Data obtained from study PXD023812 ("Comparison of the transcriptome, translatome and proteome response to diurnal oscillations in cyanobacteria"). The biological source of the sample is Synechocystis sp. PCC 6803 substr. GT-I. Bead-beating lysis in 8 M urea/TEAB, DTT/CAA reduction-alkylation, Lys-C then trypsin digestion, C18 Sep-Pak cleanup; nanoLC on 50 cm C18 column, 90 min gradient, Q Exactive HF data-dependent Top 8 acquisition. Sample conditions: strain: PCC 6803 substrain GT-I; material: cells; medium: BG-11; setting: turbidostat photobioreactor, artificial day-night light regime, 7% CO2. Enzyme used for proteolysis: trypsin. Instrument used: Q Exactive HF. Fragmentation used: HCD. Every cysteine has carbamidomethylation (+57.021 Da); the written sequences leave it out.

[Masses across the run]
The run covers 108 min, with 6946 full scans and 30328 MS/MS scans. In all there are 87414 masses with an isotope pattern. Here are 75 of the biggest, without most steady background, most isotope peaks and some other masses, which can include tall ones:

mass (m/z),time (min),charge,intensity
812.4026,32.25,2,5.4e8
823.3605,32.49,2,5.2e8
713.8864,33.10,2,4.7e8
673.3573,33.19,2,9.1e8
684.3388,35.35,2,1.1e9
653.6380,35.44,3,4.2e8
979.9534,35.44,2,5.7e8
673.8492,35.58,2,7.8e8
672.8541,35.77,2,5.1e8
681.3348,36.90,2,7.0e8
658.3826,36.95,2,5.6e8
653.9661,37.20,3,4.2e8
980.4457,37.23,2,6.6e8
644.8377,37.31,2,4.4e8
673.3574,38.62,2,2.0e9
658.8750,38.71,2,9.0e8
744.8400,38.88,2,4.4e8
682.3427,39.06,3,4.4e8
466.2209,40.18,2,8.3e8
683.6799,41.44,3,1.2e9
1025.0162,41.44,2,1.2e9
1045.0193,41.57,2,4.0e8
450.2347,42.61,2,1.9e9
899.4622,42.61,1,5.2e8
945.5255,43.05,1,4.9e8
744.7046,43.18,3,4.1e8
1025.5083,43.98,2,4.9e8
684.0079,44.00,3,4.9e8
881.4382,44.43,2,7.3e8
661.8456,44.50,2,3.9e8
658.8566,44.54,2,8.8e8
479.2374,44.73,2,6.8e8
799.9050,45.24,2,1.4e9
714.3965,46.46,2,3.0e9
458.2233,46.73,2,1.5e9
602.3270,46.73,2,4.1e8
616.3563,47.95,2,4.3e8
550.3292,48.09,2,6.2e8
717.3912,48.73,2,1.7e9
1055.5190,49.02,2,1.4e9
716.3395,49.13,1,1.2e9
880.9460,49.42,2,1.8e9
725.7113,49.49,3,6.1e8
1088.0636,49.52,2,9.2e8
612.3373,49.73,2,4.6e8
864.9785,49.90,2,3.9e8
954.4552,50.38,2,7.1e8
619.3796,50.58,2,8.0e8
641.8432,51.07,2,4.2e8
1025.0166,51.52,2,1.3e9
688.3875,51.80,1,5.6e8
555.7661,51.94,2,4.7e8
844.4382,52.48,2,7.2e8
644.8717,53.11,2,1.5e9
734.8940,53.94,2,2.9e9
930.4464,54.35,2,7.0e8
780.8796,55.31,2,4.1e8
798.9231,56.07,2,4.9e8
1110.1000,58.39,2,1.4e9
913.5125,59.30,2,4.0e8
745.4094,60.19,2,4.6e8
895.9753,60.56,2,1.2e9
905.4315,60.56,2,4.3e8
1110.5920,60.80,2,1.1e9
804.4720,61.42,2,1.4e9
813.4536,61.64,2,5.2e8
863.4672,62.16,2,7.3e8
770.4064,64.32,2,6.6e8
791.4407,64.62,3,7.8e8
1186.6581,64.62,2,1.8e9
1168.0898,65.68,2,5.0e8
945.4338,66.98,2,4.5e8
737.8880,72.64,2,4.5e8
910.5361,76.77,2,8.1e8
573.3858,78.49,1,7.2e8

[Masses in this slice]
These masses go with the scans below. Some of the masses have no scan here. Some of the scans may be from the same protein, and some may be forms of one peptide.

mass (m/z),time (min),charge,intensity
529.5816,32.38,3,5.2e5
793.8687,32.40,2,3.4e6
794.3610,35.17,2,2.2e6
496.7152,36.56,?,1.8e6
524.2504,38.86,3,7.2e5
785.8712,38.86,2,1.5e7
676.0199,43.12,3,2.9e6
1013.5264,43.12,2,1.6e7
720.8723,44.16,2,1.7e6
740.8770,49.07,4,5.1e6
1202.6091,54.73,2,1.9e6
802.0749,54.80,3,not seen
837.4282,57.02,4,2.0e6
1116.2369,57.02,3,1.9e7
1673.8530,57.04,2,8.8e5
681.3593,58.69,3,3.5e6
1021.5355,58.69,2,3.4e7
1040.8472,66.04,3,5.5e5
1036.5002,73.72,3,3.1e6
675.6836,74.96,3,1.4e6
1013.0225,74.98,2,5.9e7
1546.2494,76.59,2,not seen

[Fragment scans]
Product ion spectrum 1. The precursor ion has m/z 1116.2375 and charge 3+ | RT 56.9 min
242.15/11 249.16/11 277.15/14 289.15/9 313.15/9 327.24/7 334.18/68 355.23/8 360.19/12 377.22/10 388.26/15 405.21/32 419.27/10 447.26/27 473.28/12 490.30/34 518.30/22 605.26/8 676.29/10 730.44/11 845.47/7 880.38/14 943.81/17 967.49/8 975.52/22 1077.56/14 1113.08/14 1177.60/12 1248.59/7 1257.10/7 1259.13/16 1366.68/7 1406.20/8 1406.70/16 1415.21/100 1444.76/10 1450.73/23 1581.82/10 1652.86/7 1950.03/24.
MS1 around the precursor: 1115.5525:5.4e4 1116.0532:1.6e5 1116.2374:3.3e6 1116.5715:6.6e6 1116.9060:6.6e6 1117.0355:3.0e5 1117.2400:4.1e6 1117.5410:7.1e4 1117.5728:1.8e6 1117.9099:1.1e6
Interpretation: GIYLAPSQYEAGFPSLAHTQEQIDQTIAVAK (0.99)
Peak annotations: {"int(QI)": 242.15, "int(IY-CO)": 249.16, "int(IY)": 277.15, "int(PSQ)": 313.15, "b3": 334.18, "int(IAVA)": 355.23, "y4": 388.26, "a4": 419.27, "b4": 447.26, "a5": 490.30, "b5": 518.30, "int(PSQYE)": 605.26, "int(PSQYEA)": 676.29, "y7": 730.44, "y8": 845.47, "y18^2+": 975.52, "y20^2+": 1077.56, "y21^2+": 1113.08, "y22^2+": 1177.60, "y23^2+": 1259.13, "y25^2+": 1366.68, "y26-H2O^2+": 1406.20, "y26-NH3^2+": 1406.70, "y26^2+": 1415.21, "y13": 1444.76, "y27^2+": 1450.73, "y14": 1581.82, "y15": 1652.86, "y18": 1950.03}

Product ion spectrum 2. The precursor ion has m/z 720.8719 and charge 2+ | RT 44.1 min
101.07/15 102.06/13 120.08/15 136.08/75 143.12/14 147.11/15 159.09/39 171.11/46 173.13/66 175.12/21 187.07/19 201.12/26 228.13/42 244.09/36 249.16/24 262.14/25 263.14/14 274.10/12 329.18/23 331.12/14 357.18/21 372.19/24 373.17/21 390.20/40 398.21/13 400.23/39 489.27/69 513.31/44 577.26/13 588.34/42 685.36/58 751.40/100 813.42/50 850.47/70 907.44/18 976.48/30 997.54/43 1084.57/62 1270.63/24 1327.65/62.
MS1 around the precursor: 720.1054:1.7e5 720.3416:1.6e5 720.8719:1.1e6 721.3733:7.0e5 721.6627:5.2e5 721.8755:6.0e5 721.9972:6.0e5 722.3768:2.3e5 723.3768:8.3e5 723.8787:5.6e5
Interpretation: IGGESFVYVVQDK (0.99)
Peak annotations: {"imm(Q)": 101.07, "imm(E)": 102.06, "imm(F)": 120.08, "imm(Y)": 136.08, "a2": 143.12, "y1": 147.11, "b2": 171.11, "int(GE)": 187.07, "b3": 228.13, "int(QD)": 244.09, "y2": 262.14, "int(VY)": 263.14, "int(GES)": 274.10, "a4": 329.18, "int(GGES)": 331.12, "b4": 357.18, "y3-H2O": 372.19, "y3-NH3": 373.17, "y3": 390.20, "y4": 489.27, "y5": 588.34, "y6": 751.40, "y7": 850.47, "y8": 997.54, "y9": 1084.57, "y11": 1270.63, "y12": 1327.65}

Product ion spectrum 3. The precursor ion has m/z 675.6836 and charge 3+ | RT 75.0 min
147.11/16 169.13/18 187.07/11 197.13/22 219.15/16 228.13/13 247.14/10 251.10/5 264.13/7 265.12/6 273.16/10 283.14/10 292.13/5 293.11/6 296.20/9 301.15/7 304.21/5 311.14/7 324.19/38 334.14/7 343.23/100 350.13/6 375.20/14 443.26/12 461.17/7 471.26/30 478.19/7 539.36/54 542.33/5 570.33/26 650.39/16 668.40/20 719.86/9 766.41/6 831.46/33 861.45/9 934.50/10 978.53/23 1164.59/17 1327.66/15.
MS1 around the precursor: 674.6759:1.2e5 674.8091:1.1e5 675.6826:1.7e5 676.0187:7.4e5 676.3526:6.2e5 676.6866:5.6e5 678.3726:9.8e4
Interpretation: (pyro)-QLVFVQYGEFYEPVPVK (0.99)
Peak annotations: {"y1": 147.11, "int(GE)": 187.07, "a2": 197.13, "int(VF-CO)": 219.15, "int(VQ)": 228.13, "int(VF)": 247.14, "int(QY-CO)": 264.13, "int(YE-CO)": 265.12, "int(FY-CO)": 283.14, "int(QY)": 292.13, "int(YE)": 293.11, "a3": 296.20, "int(FY)": 311.14, "b3": 324.19, "int(GEF)": 334.14, "y3": 343.23, "int(YGE)": 350.13, "int(FVQ)": 375.20, "a4": 443.26, "b4": 471.26, "int(QYGE)": 478.19, "y5": 539.36, "a5": 542.33, "b5": 570.33, "y6-H2O": 650.39, "y6": 668.40, "y7": 831.46, "b7": 861.45, "y8": 978.53, "y10": 1164.59, "y11": 1327.66}

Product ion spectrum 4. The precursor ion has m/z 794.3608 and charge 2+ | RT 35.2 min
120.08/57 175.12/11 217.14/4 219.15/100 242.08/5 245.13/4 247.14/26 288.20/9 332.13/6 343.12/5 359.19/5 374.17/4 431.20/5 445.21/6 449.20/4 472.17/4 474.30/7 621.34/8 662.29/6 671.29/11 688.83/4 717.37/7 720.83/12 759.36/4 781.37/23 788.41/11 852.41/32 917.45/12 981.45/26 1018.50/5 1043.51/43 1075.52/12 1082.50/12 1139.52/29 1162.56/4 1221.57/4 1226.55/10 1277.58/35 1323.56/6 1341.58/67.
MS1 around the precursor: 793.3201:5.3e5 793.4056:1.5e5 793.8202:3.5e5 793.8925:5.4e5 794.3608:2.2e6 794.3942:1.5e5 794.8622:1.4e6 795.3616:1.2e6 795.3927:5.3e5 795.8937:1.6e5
Interpretation: FVN(deam)SGTEACM(ox)SVLR (0.99)
Peak annotations: {"imm(F)": 120.08, "y1": 175.12, "a2": 219.15, "b2": 247.14, "y2": 288.20, "b4-H2O": 431.20, "b4": 449.20, "y4": 474.30, "y5": 621.34, "y12-H2O^2+": 662.29, "y12^2+": 671.29, "y13-CH4SO^2+": 688.83, "y6-CH4SO": 717.37, "y13^2+": 720.83, "y6": 781.37, "y7-CH4SO": 788.41, "y7": 852.41, "y8-CH4SO": 917.45, "y8": 981.45, "y9-CH4SO": 1018.50, "y10-CH4SO": 1075.52, "y9": 1082.50, "y10": 1139.52, "y11-CH4SO": 1162.56, "y11": 1226.55, "y12-CH4SO": 1277.58, "y12-H2O": 1323.56, "y12": 1341.58}

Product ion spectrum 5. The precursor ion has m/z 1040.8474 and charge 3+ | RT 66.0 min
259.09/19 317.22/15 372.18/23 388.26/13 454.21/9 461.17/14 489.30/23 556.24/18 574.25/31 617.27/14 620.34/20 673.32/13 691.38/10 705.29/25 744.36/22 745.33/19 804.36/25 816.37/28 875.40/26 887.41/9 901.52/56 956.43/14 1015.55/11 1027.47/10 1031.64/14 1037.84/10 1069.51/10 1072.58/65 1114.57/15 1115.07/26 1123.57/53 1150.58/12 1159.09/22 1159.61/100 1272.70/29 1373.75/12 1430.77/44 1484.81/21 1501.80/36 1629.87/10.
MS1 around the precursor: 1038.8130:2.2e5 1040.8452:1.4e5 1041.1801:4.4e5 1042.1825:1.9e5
Interpretation: EEIMAMVAPAGPMYQAGTLSGNPLAMTAGIK (0.99)
Peak annotations: {"b2": 259.09, "y3": 317.22, "b3": 372.18, "y4": 388.26, "int(PAGPM)": 454.21, "y5": 489.30, "b5-H2O": 556.24, "b5": 574.25, "int(PAGPMY)": 617.27, "y6": 620.34, "y7": 691.38, "b6": 705.29, "b7": 804.36, "b8": 875.40, "y9": 901.52, "y10": 1015.55, "y11": 1072.58, "y23-H2O^2+": 1114.57, "y23-NH3^2+": 1115.07, "y23^2+": 1123.57, "y24-NH3^2+": 1150.58, "y24^2+": 1159.09, "y12": 1159.61, "y13": 1272.70, "y14": 1373.75, "y15": 1430.77, "y16": 1501.80, "y17": 1629.87}

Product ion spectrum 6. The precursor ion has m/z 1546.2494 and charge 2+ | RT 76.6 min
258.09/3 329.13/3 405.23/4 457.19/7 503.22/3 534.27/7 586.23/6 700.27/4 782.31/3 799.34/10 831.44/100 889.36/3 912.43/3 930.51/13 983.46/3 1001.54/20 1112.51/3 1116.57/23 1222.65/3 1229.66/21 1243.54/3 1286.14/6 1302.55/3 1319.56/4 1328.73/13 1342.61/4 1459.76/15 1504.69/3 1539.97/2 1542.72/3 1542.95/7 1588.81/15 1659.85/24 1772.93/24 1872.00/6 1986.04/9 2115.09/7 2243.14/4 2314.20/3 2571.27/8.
Interpretation: GTSFGAPCAQENVLAEMVIDAVPSIEMVR (0.99)
Peak annotations: {"int(PC)": 258.09, "int(APC)": 329.13, "y3": 405.23, "int(PCAQ)": 457.19, "b6-H2O": 503.22, "y4": 534.27, "int(PCAQE)": 586.23, "int(PCAQEN)": 700.27, "y7": 831.44, "y8": 930.51, "y9": 1001.54, "y10": 1116.57, "y11": 1229.66, "y23^2+": 1286.14, "b13-NH3": 1302.55, "b13": 1319.56, "y12": 1328.73, "y13": 1459.76, "y14": 1588.81, "y15": 1659.85, "y16": 1772.93, "y17": 1872.00, "y18": 1986.04, "y19": 2115.09, "y20": 2243.14, "y21": 2314.20, "y23": 2571.27}

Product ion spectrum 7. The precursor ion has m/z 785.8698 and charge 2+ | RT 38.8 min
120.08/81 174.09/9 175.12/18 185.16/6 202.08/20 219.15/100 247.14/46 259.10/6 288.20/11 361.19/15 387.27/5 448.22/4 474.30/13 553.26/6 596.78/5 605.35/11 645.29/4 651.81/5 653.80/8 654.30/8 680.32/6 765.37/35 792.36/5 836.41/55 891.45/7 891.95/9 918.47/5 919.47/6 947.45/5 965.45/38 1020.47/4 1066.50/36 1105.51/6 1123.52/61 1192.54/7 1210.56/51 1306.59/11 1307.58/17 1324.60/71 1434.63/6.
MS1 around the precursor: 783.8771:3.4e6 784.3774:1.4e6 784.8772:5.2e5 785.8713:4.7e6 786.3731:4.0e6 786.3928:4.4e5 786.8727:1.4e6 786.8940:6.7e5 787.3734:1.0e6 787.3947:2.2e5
Relative to scan 4, the neutral mass is about 16.98 Da lighter. Shared peaks include scan 4's b2, y1, y2 and y4. Moved by the same mass: scan 4's y12 to 1324.60.
Interpretation: FVNSGTEACMSVLR (0.99)
Peak annotations: {"imm(F)": 120.08, "int(NS-CO)": 174.09, "y1": 175.12, "int(NS)": 202.08, "a2": 219.15, "b2": 247.14, "int(NSG)": 259.10, "y2": 288.20, "b3": 361.19, "y3": 387.27, "b4": 448.22, "y4": 474.30, "y10-H2O^2+": 553.26, "y11-H2O^2+": 596.78, "y5": 605.35, "y12-H2O^2+": 653.80, "y12-H2O^2+ isotope": 654.30, "y6": 765.37, "y7": 836.41, "y8-H2O": 947.45, "y8": 965.45, "y9": 1066.50, "y10-H2O": 1105.51, "y10": 1123.52, "y11-H2O": 1192.54, "y11": 1210.56, "y12-H2O": 1306.59, "y12-NH3": 1307.58, "y12": 1324.60}

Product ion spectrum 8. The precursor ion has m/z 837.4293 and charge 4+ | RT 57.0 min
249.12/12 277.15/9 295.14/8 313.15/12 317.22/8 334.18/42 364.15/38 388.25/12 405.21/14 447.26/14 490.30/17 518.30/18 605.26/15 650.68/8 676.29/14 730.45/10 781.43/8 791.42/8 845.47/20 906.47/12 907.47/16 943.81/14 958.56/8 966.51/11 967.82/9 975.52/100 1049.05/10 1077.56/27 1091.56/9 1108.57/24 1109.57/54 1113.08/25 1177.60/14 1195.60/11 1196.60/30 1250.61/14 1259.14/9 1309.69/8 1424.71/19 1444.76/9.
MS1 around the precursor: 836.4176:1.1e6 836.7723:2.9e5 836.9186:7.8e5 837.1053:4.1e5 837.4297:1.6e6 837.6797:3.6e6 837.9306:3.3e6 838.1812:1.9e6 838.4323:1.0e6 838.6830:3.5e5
Same neutral mass as scan 1, in a different charge state and at about the same time. Recurring here: scan 1's y7, y8, y13, y18^2+, y20^2+, y21^2+, y22^2+ and y23^2+.
Interpretation: GIYLAPSQYEAGFPSLAHTQEQIDQTIAVAK (0.99)
Peak annotations: {"int(IY)": 277.15, "int(PSQ-H2O)": 295.14, "int(PSQ)": 313.15, "y3": 317.22, "b3": 334.18, "int(YEA)": 364.15, "y4": 388.25, "b4": 447.26, "a5": 490.30, "b5": 518.30, "int(PSQYE)": 605.26, "y18^3+": 650.68, "int(PSQYEA)": 676.29, "y7": 730.45, "y14^2+": 791.42, "y8": 845.47, "y26^3+": 943.81, "y9": 958.56, "y18-H2O^2+": 966.51, "y18^2+": 975.52, "y19^2+": 1049.05, "y20^2+": 1077.56, "y21^2+": 1113.08, "y22^2+": 1177.60, "b12": 1250.61, "y23^2+": 1259.14, "y13": 1444.76}

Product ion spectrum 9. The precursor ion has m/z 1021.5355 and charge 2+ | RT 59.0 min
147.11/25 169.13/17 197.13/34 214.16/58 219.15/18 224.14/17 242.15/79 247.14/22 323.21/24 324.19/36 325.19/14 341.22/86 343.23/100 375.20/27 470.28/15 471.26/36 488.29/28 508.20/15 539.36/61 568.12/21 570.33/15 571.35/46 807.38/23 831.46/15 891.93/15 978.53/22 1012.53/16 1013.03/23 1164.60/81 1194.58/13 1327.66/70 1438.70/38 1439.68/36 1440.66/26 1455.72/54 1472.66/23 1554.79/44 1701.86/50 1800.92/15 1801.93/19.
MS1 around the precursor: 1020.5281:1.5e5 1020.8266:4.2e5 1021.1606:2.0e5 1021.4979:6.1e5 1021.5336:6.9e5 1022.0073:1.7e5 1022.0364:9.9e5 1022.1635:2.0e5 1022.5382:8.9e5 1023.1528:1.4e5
Compared with scan 3, this peptide measures about 17.03 Da heavier. The peaks in common include scan 3's y1, y3, y5, y7, y8, y10 and y11. Shifted by that mass: that scan's b3 to 341.22, b4 to 488.29.
Interpretation: QLVFVQYGEFYEPVPVK (0.99)
Peak annotations: {"y1": 147.11, "int(PV-CO)": 169.13, "int(PV)": 197.13, "a2": 214.16, "int(VF-CO)": 219.15, "b2-H2O": 224.14, "b2": 242.15, "int(VF)": 247.14, "b3-H2O": 323.21, "b3-NH3": 324.19, "b3": 341.22, "y3": 343.23, "int(FVQ)": 375.20, "b4-H2O": 470.28, "b4-NH3": 471.26, "b4": 488.29, "y5": 539.36, "b5-NH3": 570.33, "y7": 831.46, "y8": 978.53, "parent-H2O^2+": 1012.53, "parent-NH3^2+": 1013.03, "y10": 1164.60, "b10-NH3": 1194.58, "y11": 1327.66, "y12-NH3": 1438.70, "y12": 1455.72, "y13": 1554.79, "y14": 1701.86, "y15": 1800.92, "y15 isotope": 1801.93}

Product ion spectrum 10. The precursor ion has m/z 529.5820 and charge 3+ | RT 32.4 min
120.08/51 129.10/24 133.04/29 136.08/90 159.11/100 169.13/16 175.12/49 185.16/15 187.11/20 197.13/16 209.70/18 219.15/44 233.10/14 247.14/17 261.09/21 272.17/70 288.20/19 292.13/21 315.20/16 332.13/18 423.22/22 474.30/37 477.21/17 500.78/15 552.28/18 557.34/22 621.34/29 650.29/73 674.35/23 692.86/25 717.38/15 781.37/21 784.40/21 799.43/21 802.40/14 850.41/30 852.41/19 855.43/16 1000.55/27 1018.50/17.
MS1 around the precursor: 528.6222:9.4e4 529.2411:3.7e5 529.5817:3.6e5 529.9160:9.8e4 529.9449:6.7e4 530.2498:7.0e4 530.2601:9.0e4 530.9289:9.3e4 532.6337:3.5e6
Compared with scan 4, the neutral mass is about 0.98 Da lighter. The peaks in common include that scan's b2, y1, y2, y4, y5, y6 and y7.
Interpretation: FVNSGTEACM(ox)SVLR (0.99)
Peak annotations: {"imm(F)": 120.08, "imm(C(cam))": 133.04, "y1": 175.12, "a2": 219.15, "b2": 247.14, "y2": 288.20, "y4": 474.30, "y5-CH4SO": 557.34, "y5": 621.34, "y6": 781.37, "y7": 852.41, "y9-CH4SO": 1018.50}

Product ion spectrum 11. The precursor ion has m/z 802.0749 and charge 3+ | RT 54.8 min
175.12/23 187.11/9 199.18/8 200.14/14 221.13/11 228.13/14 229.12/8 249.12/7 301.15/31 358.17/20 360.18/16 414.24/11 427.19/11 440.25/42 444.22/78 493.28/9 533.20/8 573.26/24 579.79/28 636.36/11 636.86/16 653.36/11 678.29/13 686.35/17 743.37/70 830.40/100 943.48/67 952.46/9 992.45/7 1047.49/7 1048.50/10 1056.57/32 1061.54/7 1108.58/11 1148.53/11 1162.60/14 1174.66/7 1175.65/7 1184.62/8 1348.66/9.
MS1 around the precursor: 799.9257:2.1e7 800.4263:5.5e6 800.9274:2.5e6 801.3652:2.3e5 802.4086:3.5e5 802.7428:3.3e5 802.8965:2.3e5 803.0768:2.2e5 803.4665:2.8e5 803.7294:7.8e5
Interpretation: SVNLGSIQGSNYQILSGLEPGDR (0.99)
Peak annotations: {"y1": 175.12, "b2": 187.11, "int(NL-CO)": 200.14, "int(NL)": 228.13, "b3": 301.15, "b4": 414.24, "y4-NH3": 427.19, "y4": 444.22, "y5": 573.26, "b7-H2O": 653.36, "y6": 686.35, "y7": 743.37, "y8": 830.40, "b10": 943.48, "y10": 1056.57, "y11": 1184.62, "b13": 1348.66}

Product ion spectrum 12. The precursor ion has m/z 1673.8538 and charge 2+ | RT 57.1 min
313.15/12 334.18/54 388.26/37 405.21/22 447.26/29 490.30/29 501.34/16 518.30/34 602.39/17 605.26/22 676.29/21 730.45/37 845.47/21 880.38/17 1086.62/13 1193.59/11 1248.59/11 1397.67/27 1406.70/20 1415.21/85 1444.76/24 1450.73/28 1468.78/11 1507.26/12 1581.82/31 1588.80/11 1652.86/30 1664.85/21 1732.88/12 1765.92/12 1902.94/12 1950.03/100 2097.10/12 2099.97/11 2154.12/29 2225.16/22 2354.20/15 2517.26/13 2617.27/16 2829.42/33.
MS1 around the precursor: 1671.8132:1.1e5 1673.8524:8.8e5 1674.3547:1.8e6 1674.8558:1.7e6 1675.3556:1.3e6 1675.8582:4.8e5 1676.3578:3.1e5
The same neutral mass as scan 1, at another charge and at about the same time. The peaks in common include that scan's y7, y8, y13, y14, y15, y18, y26^2+ and y27^2+.
Interpretation: GIYLAPSQYEAGFPSLAHTQEQIDQTIAVAK (0.99)
Peak annotations: {"int(PSQ)": 313.15, "b3": 334.18, "y4": 388.26, "b4": 447.26, "a5": 490.30, "y5": 501.34, "b5": 518.30, "y6": 602.39, "int(PSQYE)": 605.26, "int(PSQYEA)": 676.29, "y7": 730.45, "y8": 845.47, "y10": 1086.62, "b11": 1193.59, "b13": 1397.67, "y26-NH3^2+": 1406.70, "y26^2+": 1415.21, "y13": 1444.76, "y27^2+": 1450.73, "y28^2+": 1507.26, "y14": 1581.82, "y29^2+": 1588.80, "y15": 1652.86, "parent-H2O^2+": 1664.85, "b18": 1902.94, "y18": 1950.03, "y19": 2097.10, "y20": 2154.12, "y21": 2225.16, "y22": 2354.20, "y23": 2517.26, "b24": 2617.27, "y26": 2829.42}

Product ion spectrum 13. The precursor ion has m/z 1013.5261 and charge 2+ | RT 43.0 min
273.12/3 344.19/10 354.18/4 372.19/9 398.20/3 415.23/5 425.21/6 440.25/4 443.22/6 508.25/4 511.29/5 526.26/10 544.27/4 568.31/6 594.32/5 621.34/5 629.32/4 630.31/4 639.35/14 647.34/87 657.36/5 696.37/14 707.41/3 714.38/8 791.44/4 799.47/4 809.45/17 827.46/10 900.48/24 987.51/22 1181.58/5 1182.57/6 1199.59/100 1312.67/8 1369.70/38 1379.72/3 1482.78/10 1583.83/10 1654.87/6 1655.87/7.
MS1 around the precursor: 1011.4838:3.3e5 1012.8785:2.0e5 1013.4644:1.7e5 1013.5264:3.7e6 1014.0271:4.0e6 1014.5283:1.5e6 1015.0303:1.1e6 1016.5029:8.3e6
Interpretation: AGSGVATLGLPDSPGVPSNTTK (0.90)
Peak annotations: {"b4": 273.12, "a5": 344.19, "b5-H2O": 354.18, "b5": 372.19, "int(VPSN)": 398.20, "a6": 415.23, "b6-H2O": 425.21, "b6": 443.22, "b7-H2O": 526.26, "b7": 544.27, "y6-NH3": 630.31, "b8-H2O": 639.35, "y6": 647.34, "b8": 657.36, "b9-H2O": 696.37, "b9": 714.38, "a10": 799.47, "b10-H2O": 809.45, "b10": 827.46, "y9": 900.48, "y10": 987.51, "y12-H2O": 1181.58, "y12-NH3": 1182.57, "y12": 1199.59, "y13": 1312.67, "y14": 1369.70, "b16": 1379.72, "y15": 1482.78, "y16": 1583.83, "y17": 1654.87, "y17 isotope": 1655.87}

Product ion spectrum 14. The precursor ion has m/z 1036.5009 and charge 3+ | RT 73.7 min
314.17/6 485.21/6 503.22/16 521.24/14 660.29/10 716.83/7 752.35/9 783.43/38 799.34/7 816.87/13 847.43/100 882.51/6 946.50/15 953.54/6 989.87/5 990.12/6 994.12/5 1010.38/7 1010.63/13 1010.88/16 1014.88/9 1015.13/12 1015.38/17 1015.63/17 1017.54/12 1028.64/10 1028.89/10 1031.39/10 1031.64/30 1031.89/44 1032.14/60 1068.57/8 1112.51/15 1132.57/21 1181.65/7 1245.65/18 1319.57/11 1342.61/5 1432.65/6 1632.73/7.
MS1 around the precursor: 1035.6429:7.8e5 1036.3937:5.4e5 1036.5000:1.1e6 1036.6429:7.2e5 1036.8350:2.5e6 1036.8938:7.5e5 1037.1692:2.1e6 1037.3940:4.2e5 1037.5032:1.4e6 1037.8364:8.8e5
Compared with scan 6, the neutral mass is about 16.00 Da heavier. The peaks in common include scan 6's b13. Shifted by that mass: scan 6's y7 to 847.43, y8 to 946.50, y9 to 1017.54, y10 to 1132.57, y11 to 1245.65.
Interpretation: GTSFGAPCAQENVLAEMVIDAVPSIEM(ox)VR (0.90)
Peak annotations: {"int(LAE)": 314.17, "b6-H2O": 503.22, "b6": 521.24, "y7-CH4SO": 783.43, "y7": 847.43, "y8-CH4SO": 882.51, "y8": 946.50, "y9-CH4SO": 953.54, "y9": 1017.54, "y10-CH4SO": 1068.57, "y10": 1132.57, "y11-CH4SO": 1181.65, "y11": 1245.65, "b13": 1319.57, "b14": 1432.65, "b16": 1632.73}

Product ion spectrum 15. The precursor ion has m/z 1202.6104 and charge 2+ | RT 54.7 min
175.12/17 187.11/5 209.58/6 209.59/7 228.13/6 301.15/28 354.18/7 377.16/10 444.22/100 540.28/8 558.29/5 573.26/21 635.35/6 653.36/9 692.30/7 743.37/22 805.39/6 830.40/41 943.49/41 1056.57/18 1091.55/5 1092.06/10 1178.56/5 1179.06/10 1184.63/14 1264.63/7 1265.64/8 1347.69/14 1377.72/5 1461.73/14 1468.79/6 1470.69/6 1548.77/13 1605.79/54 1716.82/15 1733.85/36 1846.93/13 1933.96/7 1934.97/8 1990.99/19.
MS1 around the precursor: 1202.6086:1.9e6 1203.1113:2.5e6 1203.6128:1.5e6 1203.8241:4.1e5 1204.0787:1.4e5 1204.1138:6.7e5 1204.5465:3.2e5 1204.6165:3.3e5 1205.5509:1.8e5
Same neutral mass as scan 11, at another charge and at about the same time. Shared peaks include that scan's b10, y1, y4, y5, y7, y8, y10 and y11.
Interpretation: SVNLGSIQGSNYQILSGLEPGDR (0.99)
Peak annotations: {"y1": 175.12, "b2": 187.11, "int(NL)": 228.13, "b3": 301.15, "y4": 444.22, "b6-H2O": 540.28, "b6": 558.29, "y5": 573.26, "b7-H2O": 653.36, "y7": 743.37, "y8": 830.40, "b10": 943.49, "y10": 1056.57, "y11": 1184.63, "y12": 1347.69, "b14": 1461.73, "y14": 1548.77, "y15": 1605.79, "y16-NH3": 1716.82, "y16": 1733.85, "y17": 1846.93, "y18": 1933.96, "y18 isotope": 1934.97, "y19": 1990.99}

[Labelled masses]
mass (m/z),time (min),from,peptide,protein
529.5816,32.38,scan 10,FVNSGTEACM(ox)SVLR,hemL
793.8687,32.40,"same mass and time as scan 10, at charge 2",FVNSGTEACM(ox)SVLR,hemL
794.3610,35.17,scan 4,FVN(deam)SGTEACM(ox)SVLR,hemL
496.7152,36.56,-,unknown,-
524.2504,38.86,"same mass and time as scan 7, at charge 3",FVNSGTEACMSVLR,hemL
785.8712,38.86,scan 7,FVNSGTEACMSVLR,hemL
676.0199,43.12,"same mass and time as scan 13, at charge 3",AGSGVATLGLPDSPGVPSNTTK,hemL
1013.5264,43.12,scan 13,AGSGVATLGLPDSPGVPSNTTK,hemL
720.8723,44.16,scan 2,IGGESFVYVVQDK,Sll1053 protein (P72647)
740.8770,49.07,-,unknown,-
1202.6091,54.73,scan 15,SVNLGSIQGSNYQILSGLEPGDR,Sll1053 protein (P72647)
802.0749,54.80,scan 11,SVNLGSIQGSNYQILSGLEPGDR,Sll1053 protein (P72647)
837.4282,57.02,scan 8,GIYLAPSQYEAGFPSLAHTQEQIDQTIAVAK,hemL
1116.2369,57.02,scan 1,GIYLAPSQYEAGFPSLAHTQEQIDQTIAVAK,hemL
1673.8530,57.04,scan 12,GIYLAPSQYEAGFPSLAHTQEQIDQTIAVAK,hemL
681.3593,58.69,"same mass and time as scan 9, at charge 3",QLVFVQYGEFYEPVPVK,Slr0793 protein (Q55934)
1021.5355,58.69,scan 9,QLVFVQYGEFYEPVPVK,Slr0793 protein (Q55934)
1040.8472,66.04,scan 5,EEIMAMVAPAGPMYQAGTLSGNPLAMTAGIK,hemL
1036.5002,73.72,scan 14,GTSFGAPCAQENVLAEMVIDAVPSIEM(ox)VR,hemL
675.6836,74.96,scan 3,(pyro)-QLVFVQYGEFYEPVPVK,Slr0793 protein (Q55934)
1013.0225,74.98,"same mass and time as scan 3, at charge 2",(pyro)-QLVFVQYGEFYEPVPVK,Slr0793 protein (Q55934)
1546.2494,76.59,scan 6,GTSFGAPCAQENVLAEMVIDAVPSIEMVR,hemL

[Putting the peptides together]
- Scans 1, 4, 5, 6, 7, 8, 10, 12, 13 and 14: 5 peptides of Glutamate-1-semialdehyde 2,1-aminomutase (hemL, Q55665). These scans cover residues 90-132, 161-182, 288-318 and 397-427 of its 433 residues.
- Scans 2, 11 and 15: 2 peptides of Sll1053 protein (sll1053, P72647). These scans cover residues 442-454 and 470-492 of its 520 residues.